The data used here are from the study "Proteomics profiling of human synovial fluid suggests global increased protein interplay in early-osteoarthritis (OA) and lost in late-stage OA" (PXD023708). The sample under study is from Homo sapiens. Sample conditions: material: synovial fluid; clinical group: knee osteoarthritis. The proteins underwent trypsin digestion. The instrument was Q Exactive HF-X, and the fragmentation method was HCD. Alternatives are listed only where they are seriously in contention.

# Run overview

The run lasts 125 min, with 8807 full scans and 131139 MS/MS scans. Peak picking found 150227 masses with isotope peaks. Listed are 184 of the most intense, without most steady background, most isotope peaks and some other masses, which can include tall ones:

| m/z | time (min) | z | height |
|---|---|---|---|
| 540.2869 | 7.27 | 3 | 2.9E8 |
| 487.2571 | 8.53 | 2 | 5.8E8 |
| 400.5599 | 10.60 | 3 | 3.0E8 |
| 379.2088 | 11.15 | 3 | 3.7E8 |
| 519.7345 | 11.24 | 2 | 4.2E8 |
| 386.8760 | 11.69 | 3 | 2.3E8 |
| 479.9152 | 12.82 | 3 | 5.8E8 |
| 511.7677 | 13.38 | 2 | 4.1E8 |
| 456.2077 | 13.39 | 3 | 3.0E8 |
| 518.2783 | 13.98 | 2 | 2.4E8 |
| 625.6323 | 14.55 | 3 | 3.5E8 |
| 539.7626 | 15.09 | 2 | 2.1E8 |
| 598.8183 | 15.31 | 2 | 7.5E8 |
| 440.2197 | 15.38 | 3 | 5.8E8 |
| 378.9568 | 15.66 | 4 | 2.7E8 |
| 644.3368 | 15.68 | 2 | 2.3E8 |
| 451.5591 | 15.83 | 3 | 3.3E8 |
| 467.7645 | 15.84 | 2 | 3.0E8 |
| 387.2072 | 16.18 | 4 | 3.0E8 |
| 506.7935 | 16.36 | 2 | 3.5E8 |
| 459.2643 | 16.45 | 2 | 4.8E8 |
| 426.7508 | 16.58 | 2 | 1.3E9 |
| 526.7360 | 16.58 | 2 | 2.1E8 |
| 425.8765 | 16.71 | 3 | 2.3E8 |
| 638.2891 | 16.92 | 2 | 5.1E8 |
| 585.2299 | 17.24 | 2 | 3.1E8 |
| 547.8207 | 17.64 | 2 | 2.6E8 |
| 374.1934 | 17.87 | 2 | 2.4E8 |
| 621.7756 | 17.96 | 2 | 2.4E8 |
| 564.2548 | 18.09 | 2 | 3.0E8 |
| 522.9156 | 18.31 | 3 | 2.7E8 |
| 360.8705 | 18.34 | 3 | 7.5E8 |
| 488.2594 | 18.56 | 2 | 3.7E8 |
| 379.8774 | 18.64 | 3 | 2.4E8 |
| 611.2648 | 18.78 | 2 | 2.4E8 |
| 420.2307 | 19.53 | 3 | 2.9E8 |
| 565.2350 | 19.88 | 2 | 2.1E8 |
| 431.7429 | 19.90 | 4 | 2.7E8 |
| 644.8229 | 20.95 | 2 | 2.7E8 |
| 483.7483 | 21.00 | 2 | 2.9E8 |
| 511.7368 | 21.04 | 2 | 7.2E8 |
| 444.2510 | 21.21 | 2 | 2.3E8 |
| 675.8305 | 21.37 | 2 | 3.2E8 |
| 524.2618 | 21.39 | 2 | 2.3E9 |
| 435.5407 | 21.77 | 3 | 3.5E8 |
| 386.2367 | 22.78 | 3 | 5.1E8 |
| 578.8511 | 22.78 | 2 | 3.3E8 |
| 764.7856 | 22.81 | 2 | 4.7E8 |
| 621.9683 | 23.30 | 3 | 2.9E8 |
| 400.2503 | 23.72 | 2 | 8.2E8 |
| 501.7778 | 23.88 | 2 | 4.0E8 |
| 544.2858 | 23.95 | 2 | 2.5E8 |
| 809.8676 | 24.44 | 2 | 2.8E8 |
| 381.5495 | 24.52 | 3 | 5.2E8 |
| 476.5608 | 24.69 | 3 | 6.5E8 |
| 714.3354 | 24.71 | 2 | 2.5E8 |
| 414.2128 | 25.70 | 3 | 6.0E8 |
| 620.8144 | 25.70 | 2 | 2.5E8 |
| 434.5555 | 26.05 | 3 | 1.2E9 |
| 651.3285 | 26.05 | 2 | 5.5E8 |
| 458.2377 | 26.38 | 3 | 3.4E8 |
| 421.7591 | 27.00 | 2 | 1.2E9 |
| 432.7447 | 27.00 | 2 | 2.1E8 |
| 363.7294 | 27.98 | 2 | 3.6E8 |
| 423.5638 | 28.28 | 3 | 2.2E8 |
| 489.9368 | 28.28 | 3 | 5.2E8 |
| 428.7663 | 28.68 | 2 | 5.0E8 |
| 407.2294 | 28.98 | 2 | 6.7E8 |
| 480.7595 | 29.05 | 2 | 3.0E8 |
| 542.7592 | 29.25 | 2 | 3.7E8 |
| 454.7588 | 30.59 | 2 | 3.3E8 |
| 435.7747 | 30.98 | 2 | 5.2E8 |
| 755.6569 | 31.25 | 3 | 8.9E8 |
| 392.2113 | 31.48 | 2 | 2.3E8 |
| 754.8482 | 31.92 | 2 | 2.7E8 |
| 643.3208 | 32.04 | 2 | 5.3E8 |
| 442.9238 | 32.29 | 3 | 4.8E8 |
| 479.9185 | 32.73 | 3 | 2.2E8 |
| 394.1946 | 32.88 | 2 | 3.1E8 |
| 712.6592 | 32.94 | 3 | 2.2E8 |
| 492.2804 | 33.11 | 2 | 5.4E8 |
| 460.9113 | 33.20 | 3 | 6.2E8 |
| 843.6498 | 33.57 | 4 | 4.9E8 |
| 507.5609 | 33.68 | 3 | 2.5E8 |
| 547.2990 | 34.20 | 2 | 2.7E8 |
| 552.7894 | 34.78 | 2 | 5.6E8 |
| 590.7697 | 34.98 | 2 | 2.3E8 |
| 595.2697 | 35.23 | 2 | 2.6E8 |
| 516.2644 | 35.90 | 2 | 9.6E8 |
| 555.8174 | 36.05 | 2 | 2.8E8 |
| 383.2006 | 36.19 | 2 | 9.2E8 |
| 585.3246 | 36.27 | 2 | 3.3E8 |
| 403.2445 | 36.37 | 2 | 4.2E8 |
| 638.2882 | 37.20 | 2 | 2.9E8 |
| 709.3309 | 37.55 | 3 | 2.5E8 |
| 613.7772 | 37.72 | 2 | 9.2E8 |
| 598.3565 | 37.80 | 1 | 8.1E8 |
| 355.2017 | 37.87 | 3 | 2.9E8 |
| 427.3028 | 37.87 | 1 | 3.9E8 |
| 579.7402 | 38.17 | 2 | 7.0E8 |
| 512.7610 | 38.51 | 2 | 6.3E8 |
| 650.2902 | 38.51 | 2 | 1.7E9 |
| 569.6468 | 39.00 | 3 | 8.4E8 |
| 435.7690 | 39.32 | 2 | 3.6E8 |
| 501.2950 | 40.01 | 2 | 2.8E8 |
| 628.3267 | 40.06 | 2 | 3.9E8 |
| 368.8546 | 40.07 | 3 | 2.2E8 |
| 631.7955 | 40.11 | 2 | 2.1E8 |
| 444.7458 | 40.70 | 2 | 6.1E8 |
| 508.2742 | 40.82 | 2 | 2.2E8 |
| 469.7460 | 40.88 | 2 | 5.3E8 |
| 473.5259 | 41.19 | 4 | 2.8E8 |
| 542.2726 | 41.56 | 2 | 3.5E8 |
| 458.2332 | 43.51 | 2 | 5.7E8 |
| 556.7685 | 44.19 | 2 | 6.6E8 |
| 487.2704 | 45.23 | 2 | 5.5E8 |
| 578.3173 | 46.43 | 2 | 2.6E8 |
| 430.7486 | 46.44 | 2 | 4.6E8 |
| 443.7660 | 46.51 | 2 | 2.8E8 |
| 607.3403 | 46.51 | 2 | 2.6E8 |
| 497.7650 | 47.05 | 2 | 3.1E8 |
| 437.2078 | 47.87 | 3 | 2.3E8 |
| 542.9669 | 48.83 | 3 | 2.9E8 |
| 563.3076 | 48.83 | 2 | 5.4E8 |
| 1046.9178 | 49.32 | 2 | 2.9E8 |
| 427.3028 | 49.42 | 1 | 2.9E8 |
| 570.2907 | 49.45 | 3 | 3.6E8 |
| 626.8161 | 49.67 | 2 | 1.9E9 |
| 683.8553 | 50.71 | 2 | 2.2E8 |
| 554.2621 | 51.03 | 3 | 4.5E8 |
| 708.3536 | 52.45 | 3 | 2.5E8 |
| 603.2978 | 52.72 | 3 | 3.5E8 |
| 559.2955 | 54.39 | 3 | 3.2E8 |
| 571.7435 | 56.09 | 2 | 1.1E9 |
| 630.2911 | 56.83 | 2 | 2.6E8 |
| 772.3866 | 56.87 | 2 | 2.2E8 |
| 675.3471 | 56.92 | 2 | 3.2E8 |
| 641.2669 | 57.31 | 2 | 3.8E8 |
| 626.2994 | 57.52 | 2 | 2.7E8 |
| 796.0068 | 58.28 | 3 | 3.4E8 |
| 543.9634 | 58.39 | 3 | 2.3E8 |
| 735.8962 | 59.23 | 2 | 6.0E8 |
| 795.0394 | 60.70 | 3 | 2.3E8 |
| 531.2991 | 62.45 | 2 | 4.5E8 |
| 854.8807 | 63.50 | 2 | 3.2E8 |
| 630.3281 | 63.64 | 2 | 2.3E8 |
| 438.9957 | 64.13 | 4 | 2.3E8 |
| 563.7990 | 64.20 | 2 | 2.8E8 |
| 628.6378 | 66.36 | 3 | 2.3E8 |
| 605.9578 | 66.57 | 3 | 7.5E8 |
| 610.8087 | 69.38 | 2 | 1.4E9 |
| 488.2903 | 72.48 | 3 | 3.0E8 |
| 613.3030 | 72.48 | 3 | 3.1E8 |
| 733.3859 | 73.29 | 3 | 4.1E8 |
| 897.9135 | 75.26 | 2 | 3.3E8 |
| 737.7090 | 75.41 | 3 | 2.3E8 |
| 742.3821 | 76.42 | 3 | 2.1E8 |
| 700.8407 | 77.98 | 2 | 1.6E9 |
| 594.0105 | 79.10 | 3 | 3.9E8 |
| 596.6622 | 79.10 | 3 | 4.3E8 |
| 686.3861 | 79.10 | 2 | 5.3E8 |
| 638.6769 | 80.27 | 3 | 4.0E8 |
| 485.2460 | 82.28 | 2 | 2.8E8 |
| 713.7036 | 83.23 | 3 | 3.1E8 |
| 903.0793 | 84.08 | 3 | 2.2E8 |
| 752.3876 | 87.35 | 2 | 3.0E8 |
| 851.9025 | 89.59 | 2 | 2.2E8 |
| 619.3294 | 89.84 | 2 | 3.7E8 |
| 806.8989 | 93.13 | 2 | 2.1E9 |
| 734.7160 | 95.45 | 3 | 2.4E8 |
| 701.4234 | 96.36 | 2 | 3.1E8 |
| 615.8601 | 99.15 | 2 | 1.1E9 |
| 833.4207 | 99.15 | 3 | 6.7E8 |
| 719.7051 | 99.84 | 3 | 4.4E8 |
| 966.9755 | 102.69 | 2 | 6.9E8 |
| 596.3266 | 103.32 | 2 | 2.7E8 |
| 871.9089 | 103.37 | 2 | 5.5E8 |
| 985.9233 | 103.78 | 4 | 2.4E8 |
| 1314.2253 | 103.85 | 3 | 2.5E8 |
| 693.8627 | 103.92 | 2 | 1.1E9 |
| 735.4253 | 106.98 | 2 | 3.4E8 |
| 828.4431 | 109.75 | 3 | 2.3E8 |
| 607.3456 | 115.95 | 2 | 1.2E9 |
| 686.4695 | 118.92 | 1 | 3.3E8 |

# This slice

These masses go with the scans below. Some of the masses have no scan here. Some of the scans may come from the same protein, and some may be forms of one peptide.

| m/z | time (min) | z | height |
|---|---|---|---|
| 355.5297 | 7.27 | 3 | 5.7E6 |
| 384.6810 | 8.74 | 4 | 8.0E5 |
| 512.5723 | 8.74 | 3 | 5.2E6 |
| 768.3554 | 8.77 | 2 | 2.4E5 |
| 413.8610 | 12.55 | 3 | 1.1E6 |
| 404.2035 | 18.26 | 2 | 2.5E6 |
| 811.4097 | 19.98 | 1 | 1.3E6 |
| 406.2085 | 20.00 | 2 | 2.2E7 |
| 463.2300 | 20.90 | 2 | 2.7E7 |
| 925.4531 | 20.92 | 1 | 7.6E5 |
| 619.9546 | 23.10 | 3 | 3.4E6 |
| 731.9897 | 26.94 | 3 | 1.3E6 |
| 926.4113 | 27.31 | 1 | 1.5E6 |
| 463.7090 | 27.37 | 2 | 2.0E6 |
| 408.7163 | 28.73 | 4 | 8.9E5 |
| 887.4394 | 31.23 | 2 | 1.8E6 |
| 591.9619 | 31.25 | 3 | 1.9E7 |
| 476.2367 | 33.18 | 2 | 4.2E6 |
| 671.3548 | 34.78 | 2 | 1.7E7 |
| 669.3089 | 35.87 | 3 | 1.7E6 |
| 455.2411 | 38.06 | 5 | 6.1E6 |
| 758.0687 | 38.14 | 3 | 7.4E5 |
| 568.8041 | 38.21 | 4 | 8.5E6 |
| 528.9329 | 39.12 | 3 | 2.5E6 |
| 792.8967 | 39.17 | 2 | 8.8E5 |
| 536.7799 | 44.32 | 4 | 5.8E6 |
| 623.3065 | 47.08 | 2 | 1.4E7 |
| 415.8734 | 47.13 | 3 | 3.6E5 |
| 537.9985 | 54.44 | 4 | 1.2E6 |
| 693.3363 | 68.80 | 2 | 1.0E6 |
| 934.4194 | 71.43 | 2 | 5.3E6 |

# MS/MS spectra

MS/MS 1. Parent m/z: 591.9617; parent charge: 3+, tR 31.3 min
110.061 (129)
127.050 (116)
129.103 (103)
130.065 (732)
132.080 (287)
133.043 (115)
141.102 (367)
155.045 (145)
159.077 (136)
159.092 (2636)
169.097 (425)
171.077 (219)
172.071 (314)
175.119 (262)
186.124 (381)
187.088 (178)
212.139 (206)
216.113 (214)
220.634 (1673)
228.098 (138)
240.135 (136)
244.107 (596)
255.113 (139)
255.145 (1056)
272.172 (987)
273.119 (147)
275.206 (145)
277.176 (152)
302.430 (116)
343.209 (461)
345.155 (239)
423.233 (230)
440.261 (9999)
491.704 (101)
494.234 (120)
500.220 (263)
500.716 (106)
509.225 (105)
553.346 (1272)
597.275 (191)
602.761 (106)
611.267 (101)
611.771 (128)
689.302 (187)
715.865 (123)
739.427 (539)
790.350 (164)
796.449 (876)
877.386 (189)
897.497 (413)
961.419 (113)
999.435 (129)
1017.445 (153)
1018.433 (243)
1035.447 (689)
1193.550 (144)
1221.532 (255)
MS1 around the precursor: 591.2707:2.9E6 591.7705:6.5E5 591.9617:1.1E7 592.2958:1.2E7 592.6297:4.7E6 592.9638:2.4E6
Match: GNTAK(cam)C(cam)TSTGWIPAPR
Estimated confidence: 90%
Source protein: Complement factor H (CFH, P08603)
Peak labels:
175.119,y1
272.172,y2
343.209,y3
440.261,y4
220.634,y4++
553.346,y5
277.176,y5++
739.427,y6
796.449,y7
897.497,y8
715.865,y12++
172.071,b2
273.119,b3
689.302,b6
345.155,b6++
790.350,b7
877.386,b8
1035.447,b10
1221.532,b11
611.267,b11++
255.145,y2-NH3
423.233,y4-NH3
155.045,b2-NH3
1017.445,b10-H2O
1018.433,b10-NH3
509.225,b10-H2O++
602.761,b11-NH3++
141.102,internal-PA-CO
159.077,internal-TG
169.097,internal-PA
216.113,internal-GW-CO
244.107,internal-GW
133.043,imm C(cam)
159.092,imm W
611.771,b11++ M+1

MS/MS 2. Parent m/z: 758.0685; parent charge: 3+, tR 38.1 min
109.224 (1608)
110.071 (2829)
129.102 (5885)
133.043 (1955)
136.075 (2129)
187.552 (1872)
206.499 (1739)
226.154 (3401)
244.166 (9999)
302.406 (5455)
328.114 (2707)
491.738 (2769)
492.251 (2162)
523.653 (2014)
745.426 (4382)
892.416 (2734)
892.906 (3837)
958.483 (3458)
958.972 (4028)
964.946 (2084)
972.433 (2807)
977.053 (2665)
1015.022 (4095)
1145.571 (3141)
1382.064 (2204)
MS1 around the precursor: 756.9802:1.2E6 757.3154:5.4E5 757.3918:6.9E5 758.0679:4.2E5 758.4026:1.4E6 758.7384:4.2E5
Match: KFVQGK(cam)SIDVAC(cam)HPGYALPK
Estimated confidence: 15%
Close rivals: KFVQGKSIDVAC(cam)H(cam)PGYALPK 15%; something unlisted 70%
The doubt is over which residue is modified.
Source protein: Complement factor H (CFH, P08603), if the peptide is right
Peak labels for the leading candidate:
244.166,y2
745.426,b6
958.483,b17++
1015.022,b18++
129.102,y1-H2O
226.154,y2-H2O
110.071,imm H
133.043,imm C(cam)
136.075,imm Y

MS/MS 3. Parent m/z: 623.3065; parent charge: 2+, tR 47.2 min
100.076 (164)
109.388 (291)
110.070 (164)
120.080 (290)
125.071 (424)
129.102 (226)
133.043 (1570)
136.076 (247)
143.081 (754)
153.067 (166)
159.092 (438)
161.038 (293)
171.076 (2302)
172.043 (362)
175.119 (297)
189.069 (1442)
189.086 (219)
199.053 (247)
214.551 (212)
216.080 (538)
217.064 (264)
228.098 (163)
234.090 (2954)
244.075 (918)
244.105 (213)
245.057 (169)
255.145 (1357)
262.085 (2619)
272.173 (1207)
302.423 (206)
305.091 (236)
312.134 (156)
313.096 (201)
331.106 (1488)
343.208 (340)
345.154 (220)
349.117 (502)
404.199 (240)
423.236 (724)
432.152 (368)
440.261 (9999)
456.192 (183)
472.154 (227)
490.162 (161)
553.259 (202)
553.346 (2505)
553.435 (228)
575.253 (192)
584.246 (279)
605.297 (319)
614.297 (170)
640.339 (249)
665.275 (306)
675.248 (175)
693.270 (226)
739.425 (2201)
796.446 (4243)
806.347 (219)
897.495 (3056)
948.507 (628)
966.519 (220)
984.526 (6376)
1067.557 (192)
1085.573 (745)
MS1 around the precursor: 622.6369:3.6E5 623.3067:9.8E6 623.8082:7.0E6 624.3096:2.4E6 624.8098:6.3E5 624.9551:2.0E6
Compared with scan 1, the neutral mass is about 528.26 Da lighter. Shared peaks include that scan's y1, y2, y3, y4, y5, y6, y7 and y8. Shifted by that mass: that scan's b7 to 262.085 (b2 here), b8 to 349.117 (b3 here), b11 to 693.270 (b6 here).
Match: C(cam)TSTGWIPAPR
Estimated confidence: 99%
Source protein: Complement factor H (CFH, P08603)
Peak labels:
175.119,y1
272.173,y2
343.208,y3
440.261,y4
553.346,y5
739.425,y6
796.446,y7
897.495,y8
984.526,y9
1085.573,y10
262.085,b2
349.117,b3
693.270,b6
806.347,b7
255.145,y2-NH3
423.236,y4-NH3
966.519,y9-H2O
1067.557,y10-H2O
244.075,b2-H2O
331.106,b3-H2O
432.152,b4-H2O
133.043,a1
234.090,a2
665.275,a6
614.297,precursor-H2O++
171.076,internal-TS-H2O
189.086,internal-TS
345.154,internal-TGW
159.092,imm W

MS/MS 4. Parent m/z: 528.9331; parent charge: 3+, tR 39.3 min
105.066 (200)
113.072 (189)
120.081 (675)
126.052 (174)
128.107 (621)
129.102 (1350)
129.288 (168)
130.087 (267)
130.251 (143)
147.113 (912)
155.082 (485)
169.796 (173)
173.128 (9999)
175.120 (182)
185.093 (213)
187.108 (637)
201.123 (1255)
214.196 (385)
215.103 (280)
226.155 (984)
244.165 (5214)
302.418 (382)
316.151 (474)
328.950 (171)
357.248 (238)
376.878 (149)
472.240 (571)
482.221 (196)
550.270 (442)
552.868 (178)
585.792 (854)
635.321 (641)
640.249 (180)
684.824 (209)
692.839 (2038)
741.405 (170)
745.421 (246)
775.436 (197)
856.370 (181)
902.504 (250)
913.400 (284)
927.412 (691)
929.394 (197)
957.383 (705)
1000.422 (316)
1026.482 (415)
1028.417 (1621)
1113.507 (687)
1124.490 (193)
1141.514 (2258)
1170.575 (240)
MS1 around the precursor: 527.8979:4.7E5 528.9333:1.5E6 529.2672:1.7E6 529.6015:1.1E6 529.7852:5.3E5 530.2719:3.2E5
Match: SIDVAC(cam)H(cam)PGYALPK
Estimated confidence: 90%
Source protein: Complement factor H (CFH, P08603)
Peak labels:
147.113,y1
244.165,y2
357.248,y3
745.421,y7
550.270,y9++
1170.575,y10
585.792,y10++
635.321,y11++
692.839,y12++
201.123,b2
316.151,b3
129.102,y1-H2O
130.087,y1-NH3
226.155,y2-H2O
173.128,a2
155.082,internal-PG
187.108,internal-DV-CO
215.103,internal-DV

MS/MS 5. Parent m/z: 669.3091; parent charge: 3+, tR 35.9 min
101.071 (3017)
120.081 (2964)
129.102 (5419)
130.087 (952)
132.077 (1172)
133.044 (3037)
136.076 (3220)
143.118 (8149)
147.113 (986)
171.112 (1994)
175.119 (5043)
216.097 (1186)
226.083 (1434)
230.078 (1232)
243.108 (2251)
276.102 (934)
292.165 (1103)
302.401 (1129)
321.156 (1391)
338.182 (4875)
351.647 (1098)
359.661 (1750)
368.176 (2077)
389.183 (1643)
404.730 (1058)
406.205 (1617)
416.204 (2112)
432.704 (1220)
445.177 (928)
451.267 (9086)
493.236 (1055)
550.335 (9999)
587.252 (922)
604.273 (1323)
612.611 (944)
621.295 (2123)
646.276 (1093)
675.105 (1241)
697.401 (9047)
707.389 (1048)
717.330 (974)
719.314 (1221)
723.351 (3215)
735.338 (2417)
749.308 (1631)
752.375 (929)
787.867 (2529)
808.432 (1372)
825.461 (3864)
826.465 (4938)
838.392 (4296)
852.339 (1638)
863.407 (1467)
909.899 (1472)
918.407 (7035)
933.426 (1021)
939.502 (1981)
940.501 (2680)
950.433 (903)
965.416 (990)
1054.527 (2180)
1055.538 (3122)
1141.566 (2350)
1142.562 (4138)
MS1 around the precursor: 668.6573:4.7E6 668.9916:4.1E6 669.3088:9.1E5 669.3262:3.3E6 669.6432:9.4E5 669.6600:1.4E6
Match: AVC(cam)TESGWRPLPSC(cam)EEK
Estimated confidence: 90%
Source protein: Complement factor H (CFH, P08603)
Peak labels:
147.113,y1
749.308,y6
723.351,y12++
787.867,y13++
838.392,y14++
918.407,y15++
612.611,y15+++
171.112,b2
129.102,y1-H2O
130.087,y1-NH3
909.899,y15-NH3++
143.118,a2
133.044,imm C(cam)

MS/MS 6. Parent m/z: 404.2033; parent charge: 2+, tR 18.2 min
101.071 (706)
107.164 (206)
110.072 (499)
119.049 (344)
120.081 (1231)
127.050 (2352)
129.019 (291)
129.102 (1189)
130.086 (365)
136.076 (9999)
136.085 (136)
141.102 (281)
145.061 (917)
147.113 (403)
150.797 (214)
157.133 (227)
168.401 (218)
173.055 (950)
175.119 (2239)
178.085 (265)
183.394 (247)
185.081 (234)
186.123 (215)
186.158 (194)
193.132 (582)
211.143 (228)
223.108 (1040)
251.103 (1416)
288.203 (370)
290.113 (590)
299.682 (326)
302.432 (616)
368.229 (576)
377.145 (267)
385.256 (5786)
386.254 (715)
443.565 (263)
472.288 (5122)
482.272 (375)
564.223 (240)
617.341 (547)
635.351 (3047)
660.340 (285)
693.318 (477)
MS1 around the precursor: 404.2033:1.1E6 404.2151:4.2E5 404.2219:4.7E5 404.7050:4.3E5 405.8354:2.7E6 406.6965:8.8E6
Match: GDYSPLR
Estimated confidence: 99%
Source protein: Complement factor H (CFH, P08603)
Peak labels:
175.119,y1
288.203,y2
385.256,y3
472.288,y4
635.351,y5
173.055,b2
368.229,y3-NH3
617.341,y5-H2O
145.061,a2
211.143,internal-PL
223.108,internal-YS-CO
251.103,internal-YS
136.076,imm Y

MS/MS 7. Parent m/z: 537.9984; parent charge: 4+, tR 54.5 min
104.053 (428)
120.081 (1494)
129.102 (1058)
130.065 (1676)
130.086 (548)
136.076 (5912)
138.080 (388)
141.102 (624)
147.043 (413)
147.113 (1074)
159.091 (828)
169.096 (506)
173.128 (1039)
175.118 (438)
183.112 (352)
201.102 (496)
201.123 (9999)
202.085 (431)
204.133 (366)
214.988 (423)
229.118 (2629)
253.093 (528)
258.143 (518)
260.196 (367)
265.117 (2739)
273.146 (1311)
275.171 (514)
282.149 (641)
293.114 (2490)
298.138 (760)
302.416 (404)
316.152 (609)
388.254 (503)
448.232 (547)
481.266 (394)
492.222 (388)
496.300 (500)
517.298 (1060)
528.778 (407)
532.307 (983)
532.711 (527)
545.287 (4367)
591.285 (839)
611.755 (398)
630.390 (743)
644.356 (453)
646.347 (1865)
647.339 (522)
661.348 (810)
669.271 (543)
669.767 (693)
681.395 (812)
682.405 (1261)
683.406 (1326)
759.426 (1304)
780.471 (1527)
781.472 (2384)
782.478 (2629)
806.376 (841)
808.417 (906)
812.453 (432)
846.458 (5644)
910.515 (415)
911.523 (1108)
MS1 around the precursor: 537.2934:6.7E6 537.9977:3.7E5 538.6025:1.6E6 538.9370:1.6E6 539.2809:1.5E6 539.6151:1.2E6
Match: DHIHC(cam)TQDGWSPAVPC(cam)LR
Estimated confidence: 90%
Source protein: Complement factor H (CFH, P08603)
Peak labels:
175.118,y1
448.232,y3
545.287,y4
273.146,y4++
644.356,y5
812.453,y7
253.093,b2
532.711,b9++
669.271,b11++
159.091,imm W
669.767,b11++ M+1

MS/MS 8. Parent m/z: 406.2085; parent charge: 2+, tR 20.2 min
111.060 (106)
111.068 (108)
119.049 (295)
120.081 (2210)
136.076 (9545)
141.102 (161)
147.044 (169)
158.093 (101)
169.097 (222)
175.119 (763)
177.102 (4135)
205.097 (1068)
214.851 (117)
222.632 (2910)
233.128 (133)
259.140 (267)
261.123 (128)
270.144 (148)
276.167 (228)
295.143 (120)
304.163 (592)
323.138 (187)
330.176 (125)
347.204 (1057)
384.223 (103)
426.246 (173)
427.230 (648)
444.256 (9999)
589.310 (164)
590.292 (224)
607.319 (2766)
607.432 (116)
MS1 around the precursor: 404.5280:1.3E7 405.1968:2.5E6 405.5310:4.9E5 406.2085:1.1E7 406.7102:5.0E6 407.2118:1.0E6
Match: GFYPATR
Estimated confidence: 99%
Source protein: Complement factor H (CFH, P08603)
Peak labels:
175.119,y1
276.167,y2
347.204,y3
444.256,y4
222.632,y4++
607.319,y5
304.163,y5++
205.097,b2
158.093,y1-NH3
259.140,y2-NH3
330.176,y3-NH3
426.246,y4-H2O
427.230,y4-NH3
589.310,y5-H2O
590.292,y5-NH3
177.102,a2
141.102,internal-PA-CO
169.097,internal-PA
233.128,internal-YP-CO
261.123,internal-YP
270.144,internal-PAT
120.081,imm F
136.076,imm Y

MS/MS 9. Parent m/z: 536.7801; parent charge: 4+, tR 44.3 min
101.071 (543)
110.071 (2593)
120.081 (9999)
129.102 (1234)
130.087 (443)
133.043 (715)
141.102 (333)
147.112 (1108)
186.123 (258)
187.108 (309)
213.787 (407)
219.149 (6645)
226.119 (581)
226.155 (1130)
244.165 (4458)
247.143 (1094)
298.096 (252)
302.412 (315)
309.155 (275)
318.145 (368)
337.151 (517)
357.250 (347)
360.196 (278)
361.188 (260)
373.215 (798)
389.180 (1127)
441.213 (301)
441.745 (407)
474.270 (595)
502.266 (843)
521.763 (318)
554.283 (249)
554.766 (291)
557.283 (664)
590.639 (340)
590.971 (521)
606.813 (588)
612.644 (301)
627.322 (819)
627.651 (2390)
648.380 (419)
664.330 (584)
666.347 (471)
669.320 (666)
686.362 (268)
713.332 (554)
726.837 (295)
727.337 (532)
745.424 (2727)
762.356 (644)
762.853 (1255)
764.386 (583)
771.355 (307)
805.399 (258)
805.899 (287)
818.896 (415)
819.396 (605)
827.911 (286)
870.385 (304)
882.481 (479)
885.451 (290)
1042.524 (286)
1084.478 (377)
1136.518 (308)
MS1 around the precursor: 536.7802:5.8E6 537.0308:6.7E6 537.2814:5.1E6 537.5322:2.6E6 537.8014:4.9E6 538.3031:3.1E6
Compared with scan 4, this peptide measures about 559.31 Da heavier. The peaks in common include scan 4's y1, y2, y3 and y7.
Match: FVQGK(cam)SIDVAC(cam)HPGYALPK
Estimated confidence: 70%
Close rivals: something unlisted 30%
Source protein: Complement factor H (CFH, P08603), if the peptide is right
Peak labels:
147.112,y1
244.165,y2
357.250,y3
648.380,y6
745.424,y7
373.215,y7++
882.481,y8
441.745,y8++
1042.524,y9
521.763,y9++
557.283,y10++
606.813,y11++
664.330,y12++
764.386,y14++
885.451,y16++
590.639,y16+++
666.347,y18+++
247.143,b2
129.102,y1-H2O
130.087,y1-NH3
226.155,y2-H2O
686.362,b6-H2O
219.149,a2
298.096,internal-C(cam)H
318.145,internal-PGY
389.180,internal-PGYA
502.266,internal-PGYAL
101.071,imm Q
110.071,imm H
120.081,imm F
133.043,imm C(cam)
590.971,y16+++ M+1

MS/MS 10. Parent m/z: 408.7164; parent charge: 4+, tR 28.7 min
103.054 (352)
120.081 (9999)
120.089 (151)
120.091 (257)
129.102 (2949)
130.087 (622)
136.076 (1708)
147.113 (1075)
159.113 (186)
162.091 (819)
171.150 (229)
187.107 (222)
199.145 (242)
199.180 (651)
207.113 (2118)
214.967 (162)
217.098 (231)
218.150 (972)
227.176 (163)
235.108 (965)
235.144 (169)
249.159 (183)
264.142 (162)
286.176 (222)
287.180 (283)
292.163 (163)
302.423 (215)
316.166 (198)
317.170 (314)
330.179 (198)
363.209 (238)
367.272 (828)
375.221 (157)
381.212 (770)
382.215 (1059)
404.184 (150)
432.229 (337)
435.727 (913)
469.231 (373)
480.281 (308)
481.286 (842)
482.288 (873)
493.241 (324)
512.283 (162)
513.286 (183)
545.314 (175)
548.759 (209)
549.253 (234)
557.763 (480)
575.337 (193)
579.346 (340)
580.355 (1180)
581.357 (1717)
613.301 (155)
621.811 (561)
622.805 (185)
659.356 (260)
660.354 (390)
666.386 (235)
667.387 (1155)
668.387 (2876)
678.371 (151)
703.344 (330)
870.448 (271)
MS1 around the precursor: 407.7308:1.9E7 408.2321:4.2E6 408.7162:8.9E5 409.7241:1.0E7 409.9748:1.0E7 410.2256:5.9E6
Match: IIYKEN(deam)ERFQYK
Estimated confidence: 98%
Source protein: Complement factor H (CFH, P08603)
Peak labels:
147.113,y1
870.448,y6
435.727,y6++
493.241,y7++
557.763,y8++
621.811,y9++
703.344,y10++
469.231,y10+++
227.176,b2
129.102,y1-H2O
130.087,y1-NH3
548.759,y8-H2O++
549.253,y8-NH3++
613.301,y9-NH3++
199.180,a2
120.081,imm F
136.076,imm Y

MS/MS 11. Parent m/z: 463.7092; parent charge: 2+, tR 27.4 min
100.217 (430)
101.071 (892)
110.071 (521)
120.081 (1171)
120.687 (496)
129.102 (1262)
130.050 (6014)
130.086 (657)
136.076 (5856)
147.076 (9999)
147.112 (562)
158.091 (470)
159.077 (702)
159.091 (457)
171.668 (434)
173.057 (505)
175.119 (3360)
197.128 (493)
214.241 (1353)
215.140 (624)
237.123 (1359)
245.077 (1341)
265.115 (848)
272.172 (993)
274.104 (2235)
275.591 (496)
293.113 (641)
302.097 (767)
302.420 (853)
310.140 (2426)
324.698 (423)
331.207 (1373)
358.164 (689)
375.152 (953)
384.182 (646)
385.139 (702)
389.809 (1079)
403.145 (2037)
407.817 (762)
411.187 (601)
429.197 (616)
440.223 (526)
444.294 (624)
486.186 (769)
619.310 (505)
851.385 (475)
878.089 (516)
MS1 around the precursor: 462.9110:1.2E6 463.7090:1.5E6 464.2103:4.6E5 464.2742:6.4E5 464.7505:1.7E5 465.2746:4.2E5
Match: TGDEITYQ
Estimated confidence: 99%
Source protein: Complement factor H (CFH, P08603)
Peak labels:
147.076,y1
310.140,y2
411.187,y3
159.077,b2
274.104,b3
403.145,b4
130.050,y1-NH3
293.113,y2-NH3
385.139,b4-H2O
375.152,a4
173.057,internal-GD
197.128,internal-IT-H2O
215.140,internal-IT
245.077,internal-DE
302.097,internal-GDE
101.071,imm Q
136.076,imm Y

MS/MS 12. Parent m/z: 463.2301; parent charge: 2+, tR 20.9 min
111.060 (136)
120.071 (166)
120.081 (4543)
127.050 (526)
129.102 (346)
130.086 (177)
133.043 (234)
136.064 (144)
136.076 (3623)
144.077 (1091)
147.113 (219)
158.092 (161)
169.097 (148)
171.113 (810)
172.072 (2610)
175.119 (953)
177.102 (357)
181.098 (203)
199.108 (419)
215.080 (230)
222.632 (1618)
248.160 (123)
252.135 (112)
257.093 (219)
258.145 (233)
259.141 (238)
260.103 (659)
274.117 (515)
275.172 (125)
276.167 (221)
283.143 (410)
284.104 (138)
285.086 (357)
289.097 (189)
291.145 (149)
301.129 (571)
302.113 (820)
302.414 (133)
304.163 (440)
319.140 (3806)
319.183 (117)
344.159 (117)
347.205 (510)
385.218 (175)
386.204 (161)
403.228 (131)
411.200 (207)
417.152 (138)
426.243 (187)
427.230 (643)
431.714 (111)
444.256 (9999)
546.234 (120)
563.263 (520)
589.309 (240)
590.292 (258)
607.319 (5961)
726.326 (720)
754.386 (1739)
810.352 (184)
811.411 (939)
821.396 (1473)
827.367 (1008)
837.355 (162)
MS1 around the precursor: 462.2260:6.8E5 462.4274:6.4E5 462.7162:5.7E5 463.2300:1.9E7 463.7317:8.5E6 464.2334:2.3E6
Compared with scan 8, this peptide measures about 114.04 Da heavier. Recurring here: scan 8's y1, y2, y3, y4, y4++, y5 and y5++. Moved by the same mass: that scan's b2 to 319.140 (b3 here).
Match: NGFYPATR
Estimated confidence: 99%
Source protein: Complement factor H (CFH, P08603)
Peak labels:
175.119,y1
276.167,y2
347.205,y3
444.256,y4
222.632,y4++
607.319,y5
304.163,y5++
754.386,y6
811.411,y7
172.072,b2
319.140,b3
158.092,y1-NH3
259.141,y2-NH3
426.243,y4-H2O
427.230,y4-NH3
589.309,y5-H2O
590.292,y5-NH3
301.129,b3-H2O
302.113,b3-NH3
144.077,a2
291.145,a3
169.097,internal-PA
120.081,imm F
136.076,imm Y

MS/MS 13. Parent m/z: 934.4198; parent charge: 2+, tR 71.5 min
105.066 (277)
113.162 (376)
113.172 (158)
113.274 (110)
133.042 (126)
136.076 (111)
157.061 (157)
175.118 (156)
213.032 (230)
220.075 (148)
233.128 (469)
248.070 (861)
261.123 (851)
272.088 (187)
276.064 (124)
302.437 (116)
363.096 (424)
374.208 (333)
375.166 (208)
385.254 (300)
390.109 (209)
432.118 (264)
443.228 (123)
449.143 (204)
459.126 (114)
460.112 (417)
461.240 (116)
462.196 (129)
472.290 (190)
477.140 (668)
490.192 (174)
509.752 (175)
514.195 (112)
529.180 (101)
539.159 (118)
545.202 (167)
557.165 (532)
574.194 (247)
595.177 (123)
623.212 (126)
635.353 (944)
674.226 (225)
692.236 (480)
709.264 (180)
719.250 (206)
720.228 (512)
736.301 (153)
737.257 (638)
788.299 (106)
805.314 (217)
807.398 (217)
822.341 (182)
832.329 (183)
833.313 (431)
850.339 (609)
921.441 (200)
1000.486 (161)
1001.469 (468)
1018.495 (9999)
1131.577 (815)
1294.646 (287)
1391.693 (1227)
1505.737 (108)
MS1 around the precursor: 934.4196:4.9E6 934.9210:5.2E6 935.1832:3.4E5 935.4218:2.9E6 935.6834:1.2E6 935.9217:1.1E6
Relative to scan 6, this peptide measures about 1060.43 Da heavier. Shared peaks include scan 6's y1, y3, y4 and y5.
Match: SC(cam)DNPYIPNGDYSPLR
Estimated confidence: 99%
Source protein: Complement factor H (CFH, P08603)
Peak labels:
175.118,y1
385.254,y3
472.290,y4
635.353,y5
807.398,y7
921.441,y8
1018.495,y9
509.752,y9++
1131.577,y10
1294.646,y11
1391.693,y12
1505.737,y13
248.070,b2
363.096,b3
477.140,b4
574.194,b5
737.257,b6
850.339,b7
1000.486,y9-H2O
1001.469,y9-NH3
459.126,b4-H2O
460.112,b4-NH3
557.165,b5-NH3
719.250,b6-H2O
720.228,b6-NH3
832.329,b7-H2O
833.313,b7-NH3
220.075,a2
449.143,a4
709.264,a6
822.341,a7
233.128,internal-PY-CO
261.123,internal-PY
276.064,internal-C(cam)D
374.208,internal-PYI
375.166,internal-NPY
390.109,internal-C(cam)DN
461.240,internal-YSPL
490.192,internal-DNPY
133.042,imm C(cam)
136.076,imm Y

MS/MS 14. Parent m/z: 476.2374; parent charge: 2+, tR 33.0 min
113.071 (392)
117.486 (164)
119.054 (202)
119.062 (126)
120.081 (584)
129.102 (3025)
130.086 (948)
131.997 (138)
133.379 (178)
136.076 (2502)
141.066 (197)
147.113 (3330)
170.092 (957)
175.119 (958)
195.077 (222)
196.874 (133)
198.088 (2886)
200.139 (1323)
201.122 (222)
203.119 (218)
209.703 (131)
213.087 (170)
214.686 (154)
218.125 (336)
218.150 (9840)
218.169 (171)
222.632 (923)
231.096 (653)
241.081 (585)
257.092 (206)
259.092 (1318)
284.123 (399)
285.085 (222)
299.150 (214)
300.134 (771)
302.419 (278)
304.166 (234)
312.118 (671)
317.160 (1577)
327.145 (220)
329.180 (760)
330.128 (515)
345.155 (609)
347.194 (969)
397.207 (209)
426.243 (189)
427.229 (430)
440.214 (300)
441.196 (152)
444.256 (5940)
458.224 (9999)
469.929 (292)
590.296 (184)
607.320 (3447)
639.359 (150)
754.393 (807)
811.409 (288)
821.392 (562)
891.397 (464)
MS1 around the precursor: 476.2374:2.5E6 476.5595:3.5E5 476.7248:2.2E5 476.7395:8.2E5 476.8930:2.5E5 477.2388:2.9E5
Against scan 12, the neutral mass is about 26.01 Da heavier. Recurring here: scan 12's y1, y4, y4++, y5, y5++, y6 and y7. Moved by the same mass: that scan's b2 to 198.088, b3 to 345.155.
Match: (+26)-NGFYPATR
Estimated confidence: 90%
Source protein: Complement factor H (CFH, P08603)
Peak labels:
175.119,y1
444.256,y4
222.632,y4++
607.320,y5
304.166,y5++
754.393,y6
811.409,y7
141.066,b1
198.088,b2
345.155,b3
426.243,y4-H2O
427.229,y4-NH3
590.296,y5-NH3
397.207,y7-H2O++
327.145,b3-H2O
113.071,a1
170.092,a2
317.160,a3
120.081,imm F
136.076,imm Y

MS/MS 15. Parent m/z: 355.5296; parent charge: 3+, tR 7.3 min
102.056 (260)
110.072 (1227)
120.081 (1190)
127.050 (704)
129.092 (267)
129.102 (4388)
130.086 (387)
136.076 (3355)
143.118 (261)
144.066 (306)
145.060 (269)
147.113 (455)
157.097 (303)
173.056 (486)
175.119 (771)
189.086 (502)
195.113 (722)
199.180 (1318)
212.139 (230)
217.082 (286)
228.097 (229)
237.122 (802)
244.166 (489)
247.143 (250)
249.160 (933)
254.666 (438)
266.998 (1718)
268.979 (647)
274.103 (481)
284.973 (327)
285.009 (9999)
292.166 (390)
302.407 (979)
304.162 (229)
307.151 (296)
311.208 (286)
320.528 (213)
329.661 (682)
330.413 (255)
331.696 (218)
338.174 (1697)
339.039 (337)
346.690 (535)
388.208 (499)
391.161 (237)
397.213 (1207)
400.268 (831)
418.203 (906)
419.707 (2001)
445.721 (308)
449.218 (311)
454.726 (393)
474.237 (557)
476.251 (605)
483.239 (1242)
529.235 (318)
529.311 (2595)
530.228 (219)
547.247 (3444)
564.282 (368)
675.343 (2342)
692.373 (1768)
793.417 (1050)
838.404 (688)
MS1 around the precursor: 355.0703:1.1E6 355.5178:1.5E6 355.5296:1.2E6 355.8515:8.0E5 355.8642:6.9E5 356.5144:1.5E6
Match: IIYKENER
Estimated confidence: 99%
Source protein: Complement factor H (CFH, P08603)
Peak labels:
175.119,y1
304.162,y2
418.203,y3
547.247,y4
675.343,y5
338.174,y5++
838.404,y6
419.707,y6++
476.251,y7++
529.235,y4-H2O
329.661,y5-NH3++
199.180,a2
102.056,imm E
136.076,imm Y
Likely also present: VGDTYERPK [z=3] - y1 147.113, b2 157.097, y2 244.166, y3 400.268, y4 529.311, y5 692.373, y6 793.417

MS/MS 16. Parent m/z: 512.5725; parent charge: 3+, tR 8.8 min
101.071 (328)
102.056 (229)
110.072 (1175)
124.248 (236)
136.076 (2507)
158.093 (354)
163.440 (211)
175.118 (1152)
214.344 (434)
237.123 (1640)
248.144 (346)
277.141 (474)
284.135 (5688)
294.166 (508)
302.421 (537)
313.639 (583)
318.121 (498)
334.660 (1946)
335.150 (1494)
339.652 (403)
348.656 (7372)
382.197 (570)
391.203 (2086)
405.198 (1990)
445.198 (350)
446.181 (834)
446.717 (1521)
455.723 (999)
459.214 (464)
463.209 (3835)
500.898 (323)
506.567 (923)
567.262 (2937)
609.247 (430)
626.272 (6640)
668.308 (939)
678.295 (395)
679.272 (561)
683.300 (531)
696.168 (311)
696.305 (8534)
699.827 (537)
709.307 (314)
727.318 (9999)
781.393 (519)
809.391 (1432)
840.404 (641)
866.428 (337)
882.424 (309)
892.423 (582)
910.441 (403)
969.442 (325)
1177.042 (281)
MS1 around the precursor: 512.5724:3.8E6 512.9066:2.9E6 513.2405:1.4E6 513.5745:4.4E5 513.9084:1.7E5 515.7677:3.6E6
Match: HRTGDEITYQC(cam)R
Estimated confidence: 99%
Source protein: Complement factor H (CFH, P08603)
Peak labels:
175.118,y1
335.150,y2
463.209,y3
626.272,y4
313.639,y4++
727.318,y5
840.404,y6
969.442,y7
699.827,y11++
294.166,b2
567.262,b5
284.135,b5++
696.305,b6
348.656,b6++
809.391,b7
405.198,b7++
910.441,b8
455.723,b8++
158.093,y1-NH3
318.121,y2-NH3
445.198,y3-H2O
446.181,y3-NH3
609.247,y4-NH3
709.307,y5-H2O
277.141,b2-NH3
678.295,b6-H2O
679.272,b6-NH3
339.652,b6-H2O++
892.423,b8-H2O
446.717,b8-H2O++
668.308,a6
781.393,a7
506.567,precursor-H2O+++
101.071,imm Q
102.056,imm E
110.072,imm H
136.076,imm Y

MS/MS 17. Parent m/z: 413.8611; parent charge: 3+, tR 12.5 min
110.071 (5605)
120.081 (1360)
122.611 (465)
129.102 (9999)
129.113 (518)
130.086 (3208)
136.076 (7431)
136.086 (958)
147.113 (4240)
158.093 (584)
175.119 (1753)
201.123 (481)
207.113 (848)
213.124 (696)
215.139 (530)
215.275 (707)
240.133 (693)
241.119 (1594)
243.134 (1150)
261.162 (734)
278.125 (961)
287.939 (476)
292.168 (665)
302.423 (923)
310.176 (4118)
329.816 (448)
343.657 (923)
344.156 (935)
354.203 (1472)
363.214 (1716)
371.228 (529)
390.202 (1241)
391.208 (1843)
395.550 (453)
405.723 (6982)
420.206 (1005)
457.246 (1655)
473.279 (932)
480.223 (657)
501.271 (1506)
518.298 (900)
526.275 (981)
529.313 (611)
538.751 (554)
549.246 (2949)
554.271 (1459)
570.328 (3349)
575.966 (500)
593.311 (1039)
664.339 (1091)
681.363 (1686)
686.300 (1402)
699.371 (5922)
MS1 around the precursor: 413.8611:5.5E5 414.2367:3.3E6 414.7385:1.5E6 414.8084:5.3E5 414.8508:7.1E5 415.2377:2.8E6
Match: (+26)-HGGLYHENMR
Estimated confidence: 85%
Close rivals: something unlisted 15%
Source protein: Complement factor H (CFH, P08603)
Peak labels:
175.119,y1
420.206,y3
549.246,y4
686.300,y5
343.657,y5++
538.751,y9++
278.125,b3
391.208,b4
554.271,b5
158.093,y1-NH3
136.086,a1
363.214,a4
526.275,a5
110.071,imm H
129.113,imm R
136.076,imm Y

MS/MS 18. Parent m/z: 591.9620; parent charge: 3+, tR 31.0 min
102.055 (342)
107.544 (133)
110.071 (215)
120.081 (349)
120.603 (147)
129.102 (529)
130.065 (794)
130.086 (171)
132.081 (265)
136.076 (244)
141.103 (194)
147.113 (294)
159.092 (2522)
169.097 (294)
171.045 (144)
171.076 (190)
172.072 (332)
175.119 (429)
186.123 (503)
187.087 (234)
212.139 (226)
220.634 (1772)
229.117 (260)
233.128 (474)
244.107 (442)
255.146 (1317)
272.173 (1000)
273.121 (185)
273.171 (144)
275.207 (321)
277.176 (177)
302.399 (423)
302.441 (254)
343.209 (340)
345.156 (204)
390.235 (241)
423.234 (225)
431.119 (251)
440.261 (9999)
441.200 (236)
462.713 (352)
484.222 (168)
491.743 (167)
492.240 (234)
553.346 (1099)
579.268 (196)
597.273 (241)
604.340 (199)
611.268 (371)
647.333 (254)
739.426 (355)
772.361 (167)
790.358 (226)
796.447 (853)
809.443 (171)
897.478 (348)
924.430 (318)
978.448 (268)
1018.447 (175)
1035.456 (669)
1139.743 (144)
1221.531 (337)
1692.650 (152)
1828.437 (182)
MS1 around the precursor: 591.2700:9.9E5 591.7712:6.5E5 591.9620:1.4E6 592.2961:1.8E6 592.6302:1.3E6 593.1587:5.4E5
Same precursor as scan 1 and at about the same time. Shared peaks include that scan's y2, y3, y4, y4++, y5, y5++, y6 and y7.
Match: GNTAK(cam)C(cam)TSTGWIPAPR
Estimated confidence: 70%
Close rivals: something unlisted 30%
Source protein: Complement factor H (CFH, P08603), if the peptide is right
Peak labels:
175.119,y1
272.173,y2
343.209,y3
440.261,y4
220.634,y4++
553.346,y5
277.176,y5++
739.426,y6
796.447,y7
172.072,b2
273.121,b3
345.156,b6++
790.358,b7
1035.456,b10
1221.531,b11
611.268,b11++
255.146,y2-NH3
423.234,y4-NH3
141.103,internal-PA-CO
169.097,internal-PA
244.107,internal-GW
159.092,imm W

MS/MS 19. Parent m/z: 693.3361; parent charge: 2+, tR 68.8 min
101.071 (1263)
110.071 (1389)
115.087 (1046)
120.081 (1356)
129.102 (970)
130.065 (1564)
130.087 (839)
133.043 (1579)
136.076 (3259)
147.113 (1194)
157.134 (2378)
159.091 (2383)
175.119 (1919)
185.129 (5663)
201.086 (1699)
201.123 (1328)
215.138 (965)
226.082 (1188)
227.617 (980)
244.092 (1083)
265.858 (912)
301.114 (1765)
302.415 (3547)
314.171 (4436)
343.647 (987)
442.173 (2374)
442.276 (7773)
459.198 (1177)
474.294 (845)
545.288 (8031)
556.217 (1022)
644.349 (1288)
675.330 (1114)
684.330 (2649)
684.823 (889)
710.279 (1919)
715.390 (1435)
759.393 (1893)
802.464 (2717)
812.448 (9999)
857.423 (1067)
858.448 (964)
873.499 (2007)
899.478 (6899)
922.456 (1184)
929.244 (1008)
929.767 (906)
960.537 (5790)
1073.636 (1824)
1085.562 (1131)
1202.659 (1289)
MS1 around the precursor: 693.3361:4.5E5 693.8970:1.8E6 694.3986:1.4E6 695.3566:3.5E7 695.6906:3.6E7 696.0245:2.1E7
Compared with scan 7, this peptide measures about 763.31 Da lighter. Shared peaks include scan 7's y1, y4, y5 and y7.
Match: QDGWSPAVPC(cam)LR
Estimated confidence: 99%
Source protein: Complement factor H (CFH, P08603)
Peak labels:
175.119,y1
545.288,y4
644.349,y5
715.390,y6
812.448,y7
899.478,y8
1085.562,y9
244.092,b2
301.114,b3
226.082,b2-H2O
556.217,b5-H2O
101.071,a1
684.330,precursor-H2O++
684.823,precursor-NH3++
133.043,imm C(cam)
159.091,imm W

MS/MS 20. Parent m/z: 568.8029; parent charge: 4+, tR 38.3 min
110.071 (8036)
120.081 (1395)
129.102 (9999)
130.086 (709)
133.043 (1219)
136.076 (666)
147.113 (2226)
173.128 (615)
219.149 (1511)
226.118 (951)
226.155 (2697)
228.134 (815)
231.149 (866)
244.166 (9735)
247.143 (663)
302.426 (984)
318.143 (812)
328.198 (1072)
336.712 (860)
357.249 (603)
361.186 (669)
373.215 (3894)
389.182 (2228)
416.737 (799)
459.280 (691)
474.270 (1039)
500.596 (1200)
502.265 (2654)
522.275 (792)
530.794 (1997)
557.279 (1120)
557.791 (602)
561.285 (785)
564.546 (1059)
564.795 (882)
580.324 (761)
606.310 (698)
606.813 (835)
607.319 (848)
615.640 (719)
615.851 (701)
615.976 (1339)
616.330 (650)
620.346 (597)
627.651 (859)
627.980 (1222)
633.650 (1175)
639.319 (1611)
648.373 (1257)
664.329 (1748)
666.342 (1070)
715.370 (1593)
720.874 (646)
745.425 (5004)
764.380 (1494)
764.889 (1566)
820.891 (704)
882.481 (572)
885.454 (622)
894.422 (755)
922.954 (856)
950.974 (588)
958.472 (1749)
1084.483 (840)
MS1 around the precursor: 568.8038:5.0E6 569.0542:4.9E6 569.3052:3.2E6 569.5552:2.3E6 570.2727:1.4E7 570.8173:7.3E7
Against scan 4, this peptide measures about 687.41 Da heavier. Recurring here: scan 4's y1, y2 and y3.
Match: KFVQGK(cam)SIDVAC(cam)HPGYALPK
Estimated confidence: 70%
Close rivals: something unlisted 30%
Source protein: Complement factor H (CFH, P08603), if the peptide is right
Peak labels:
147.113,y1
244.166,y2
357.249,y3
648.373,y6
882.481,y8
557.279,y10++
606.813,y11++
664.329,y12++
720.874,y13++
885.454,y16++
666.342,y18+++
715.370,y19+++
745.425,b6
373.215,b6++
416.737,b7++
530.794,b9++
580.324,b10++
615.851,b11++
764.380,b13++
561.285,b15+++
922.954,b16++
615.640,b16+++
958.472,b17++
639.319,b17+++
129.102,y1-H2O
130.086,y1-NH3
226.155,y2-H2O
522.275,b9-NH3++
564.546,precursor-NH3++++
219.149,internal-FV-CO
228.134,internal-VQ
247.143,internal-FV
318.143,internal-PGY
389.182,internal-PGYA
502.265,internal-PGYAL
110.071,imm H
120.081,imm F
133.043,imm C(cam)
136.076,imm Y
564.795,precursor-NH3++++ M+1
607.319,y11++ M+1
615.976,b16+++ M+1

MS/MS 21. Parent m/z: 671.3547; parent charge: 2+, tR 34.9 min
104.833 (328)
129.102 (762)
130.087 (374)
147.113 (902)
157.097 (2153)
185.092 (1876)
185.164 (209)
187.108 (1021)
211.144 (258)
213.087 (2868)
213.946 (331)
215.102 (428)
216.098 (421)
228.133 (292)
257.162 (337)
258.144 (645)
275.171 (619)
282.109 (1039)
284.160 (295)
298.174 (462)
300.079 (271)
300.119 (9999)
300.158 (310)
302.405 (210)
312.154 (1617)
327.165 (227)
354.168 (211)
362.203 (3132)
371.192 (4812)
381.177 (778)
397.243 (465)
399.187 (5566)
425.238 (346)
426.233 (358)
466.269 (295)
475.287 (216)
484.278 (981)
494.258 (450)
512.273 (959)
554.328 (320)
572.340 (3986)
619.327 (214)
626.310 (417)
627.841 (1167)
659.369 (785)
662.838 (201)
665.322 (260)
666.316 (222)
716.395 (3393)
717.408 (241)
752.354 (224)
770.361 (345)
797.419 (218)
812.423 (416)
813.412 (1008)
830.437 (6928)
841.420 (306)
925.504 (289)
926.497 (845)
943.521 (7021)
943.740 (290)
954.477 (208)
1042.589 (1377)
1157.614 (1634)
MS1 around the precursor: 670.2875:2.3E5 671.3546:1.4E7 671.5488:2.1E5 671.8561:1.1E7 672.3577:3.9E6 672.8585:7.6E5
Match: SPDVINGSPISQK
Estimated confidence: 99%
Source protein: Complement factor H (CFH, P08603)
Peak labels:
147.113,y1
275.171,y2
362.203,y3
475.287,y4
572.340,y5
659.369,y6
716.395,y7
830.437,y8
943.521,y9
1042.589,y10
1157.614,y11
627.841,y12++
185.092,b2
300.119,b3
399.187,b4
512.273,b5
626.310,b6
770.361,b8
129.102,y1-H2O
130.087,y1-NH3
257.162,y2-H2O
258.144,y2-NH3
554.328,y5-H2O
812.423,y8-H2O
813.412,y8-NH3
925.504,y9-H2O
926.497,y9-NH3
619.327,y12-NH3++
282.109,b3-H2O
381.177,b4-H2O
494.258,b5-H2O
665.322,b7-H2O
752.354,b8-H2O
157.097,a2
371.192,a4
484.278,a5
662.838,precursor-NH3++
187.108,internal-DV-CO
211.144,internal-PI
213.087,internal-PD
215.102,internal-DV
216.098,internal-SQ
228.133,internal-IN
298.174,internal-SPI
312.154,internal-PDV
425.238,internal-PDVI
426.233,internal-PISQ

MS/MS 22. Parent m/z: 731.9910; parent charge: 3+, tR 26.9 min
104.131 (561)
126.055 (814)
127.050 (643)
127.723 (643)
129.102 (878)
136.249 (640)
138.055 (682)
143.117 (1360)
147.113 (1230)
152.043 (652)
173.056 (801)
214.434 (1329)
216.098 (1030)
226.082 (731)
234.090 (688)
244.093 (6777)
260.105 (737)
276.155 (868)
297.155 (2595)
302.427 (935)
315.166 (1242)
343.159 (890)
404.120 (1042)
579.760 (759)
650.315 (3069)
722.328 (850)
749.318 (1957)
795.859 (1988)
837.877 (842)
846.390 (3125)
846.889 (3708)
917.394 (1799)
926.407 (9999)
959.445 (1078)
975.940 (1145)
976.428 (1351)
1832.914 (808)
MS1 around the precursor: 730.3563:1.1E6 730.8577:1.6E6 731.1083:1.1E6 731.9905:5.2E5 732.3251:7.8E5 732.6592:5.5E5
Match: GDAVC(cam)TESGW(ox)RPLPSC(cam)EEK
Estimated confidence: 65%
Close rivals: something unlisted 35%
Source protein: Complement factor H (CFH, P08603), if the peptide is right
Peak labels:
147.113,y1
276.155,y2
749.318,y6
959.445,y8
795.859,y13++
846.390,y14++
926.407,y15++
975.940,y16++
173.056,b2
244.093,b3
343.159,b4
129.102,y1-H2O
650.315,y10-H2O++
722.328,y12-H2O++
837.877,y14-NH3++
917.394,y15-H2O++
226.082,b3-H2O
216.098,a3
315.166,a4
260.105,internal-VC(cam)
846.889,y14++ M+1

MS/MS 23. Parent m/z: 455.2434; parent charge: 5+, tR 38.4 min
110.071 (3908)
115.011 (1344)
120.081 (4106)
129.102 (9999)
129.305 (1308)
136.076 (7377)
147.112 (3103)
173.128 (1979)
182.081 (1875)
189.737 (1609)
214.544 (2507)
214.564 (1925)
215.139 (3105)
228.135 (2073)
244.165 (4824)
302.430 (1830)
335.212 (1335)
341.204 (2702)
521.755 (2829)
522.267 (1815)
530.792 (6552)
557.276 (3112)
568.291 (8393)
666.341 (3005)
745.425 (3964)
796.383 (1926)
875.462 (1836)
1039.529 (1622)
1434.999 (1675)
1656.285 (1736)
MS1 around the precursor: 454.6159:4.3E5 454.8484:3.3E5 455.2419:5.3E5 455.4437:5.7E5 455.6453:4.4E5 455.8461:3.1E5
Match: KFVQGK(cam)SIDVAC(cam)HPGYALPK
Estimated confidence: 30%
Close rivals: something unlisted 70%
Source protein: Complement factor H (CFH, P08603), if the peptide is right
Peak labels:
147.112,y1
244.165,y2
521.755,y9++
557.276,y10++
666.341,y18+++
745.425,b6
530.792,b9++
129.102,y1-H2O
522.267,b9-NH3++
228.135,internal-VQ
110.071,imm H
120.081,imm F
136.076,imm Y

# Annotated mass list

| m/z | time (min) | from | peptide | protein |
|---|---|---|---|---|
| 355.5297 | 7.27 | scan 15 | IIYKENER | CFH |
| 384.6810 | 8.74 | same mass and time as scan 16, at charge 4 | HRTGDEITYQC(cam)R | CFH |
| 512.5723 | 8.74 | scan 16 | HRTGDEITYQC(cam)R | CFH |
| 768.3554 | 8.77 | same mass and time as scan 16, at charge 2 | HRTGDEITYQC(cam)R | CFH |
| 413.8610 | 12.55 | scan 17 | (+26)-HGGLYHENMR | CFH |
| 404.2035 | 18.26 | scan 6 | GDYSPLR | CFH |
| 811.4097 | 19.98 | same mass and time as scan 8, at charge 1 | GFYPATR | CFH |
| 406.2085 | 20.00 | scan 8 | GFYPATR | CFH |
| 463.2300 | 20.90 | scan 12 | NGFYPATR | CFH |
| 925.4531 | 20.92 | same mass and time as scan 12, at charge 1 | NGFYPATR | CFH |
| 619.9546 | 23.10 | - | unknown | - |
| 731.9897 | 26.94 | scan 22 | GDAVC(cam)TESGW(ox)RPLPSC(cam)EEK (uncertain) | CFH, if the peptide is right |
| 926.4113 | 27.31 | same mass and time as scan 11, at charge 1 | TGDEITYQ | CFH |
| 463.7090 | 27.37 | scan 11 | TGDEITYQ | CFH |
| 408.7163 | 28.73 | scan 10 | IIYKEN(deam)ERFQYK | CFH |
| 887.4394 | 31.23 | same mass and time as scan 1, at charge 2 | GNTAK(cam)C(cam)TSTGWIPAPR | CFH |
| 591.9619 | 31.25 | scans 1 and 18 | GNTAK(cam)C(cam)TSTGWIPAPR | CFH |
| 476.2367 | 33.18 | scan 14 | (+26)-NGFYPATR | CFH |
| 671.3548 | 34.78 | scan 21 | SPDVINGSPISQK | CFH |
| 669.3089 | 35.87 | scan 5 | AVC(cam)TESGWRPLPSC(cam)EEK | CFH |
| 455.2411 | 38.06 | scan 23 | KFVQGK(cam)SIDVAC(cam)HPGYALPK (only a guess) | CFH, if the peptide is right |
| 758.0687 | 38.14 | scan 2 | KFVQGK(cam)SIDVAC(cam)HPGYALPK (only a guess) | CFH, if the peptide is right |
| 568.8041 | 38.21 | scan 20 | KFVQGK(cam)SIDVAC(cam)HPGYALPK (uncertain) | CFH, if the peptide is right |
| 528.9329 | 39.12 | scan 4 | SIDVAC(cam)H(cam)PGYALPK | CFH |
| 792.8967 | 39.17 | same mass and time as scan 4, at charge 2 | SIDVAC(cam)H(cam)PGYALPK | CFH |
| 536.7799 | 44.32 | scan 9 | FVQGK(cam)SIDVAC(cam)HPGYALPK (uncertain) | CFH, if the peptide is right |
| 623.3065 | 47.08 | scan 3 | C(cam)TSTGWIPAPR | CFH |
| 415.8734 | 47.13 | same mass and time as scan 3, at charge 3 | C(cam)TSTGWIPAPR | CFH |
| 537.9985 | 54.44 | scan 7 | DHIHC(cam)TQDGWSPAVPC(cam)LR | CFH |
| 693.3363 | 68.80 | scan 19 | QDGWSPAVPC(cam)LR | CFH |
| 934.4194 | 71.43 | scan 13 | SC(cam)DNPYIPNGDYSPLR | CFH |

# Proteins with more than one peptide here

- Scans 1, 3, 4, 5, 6, 7, 8, 10, 11, 12, 13, 14, 15, 16, 17, 19 and 21: 16 peptides of Complement factor H (CFH, P08603). These scans cover residues 212-236, 249-281, 284-319, 332-341, 370-387 and 411-424 of its 1231 residues. Scans 2, 9, 18, 20, 22 and 23 may belong here too.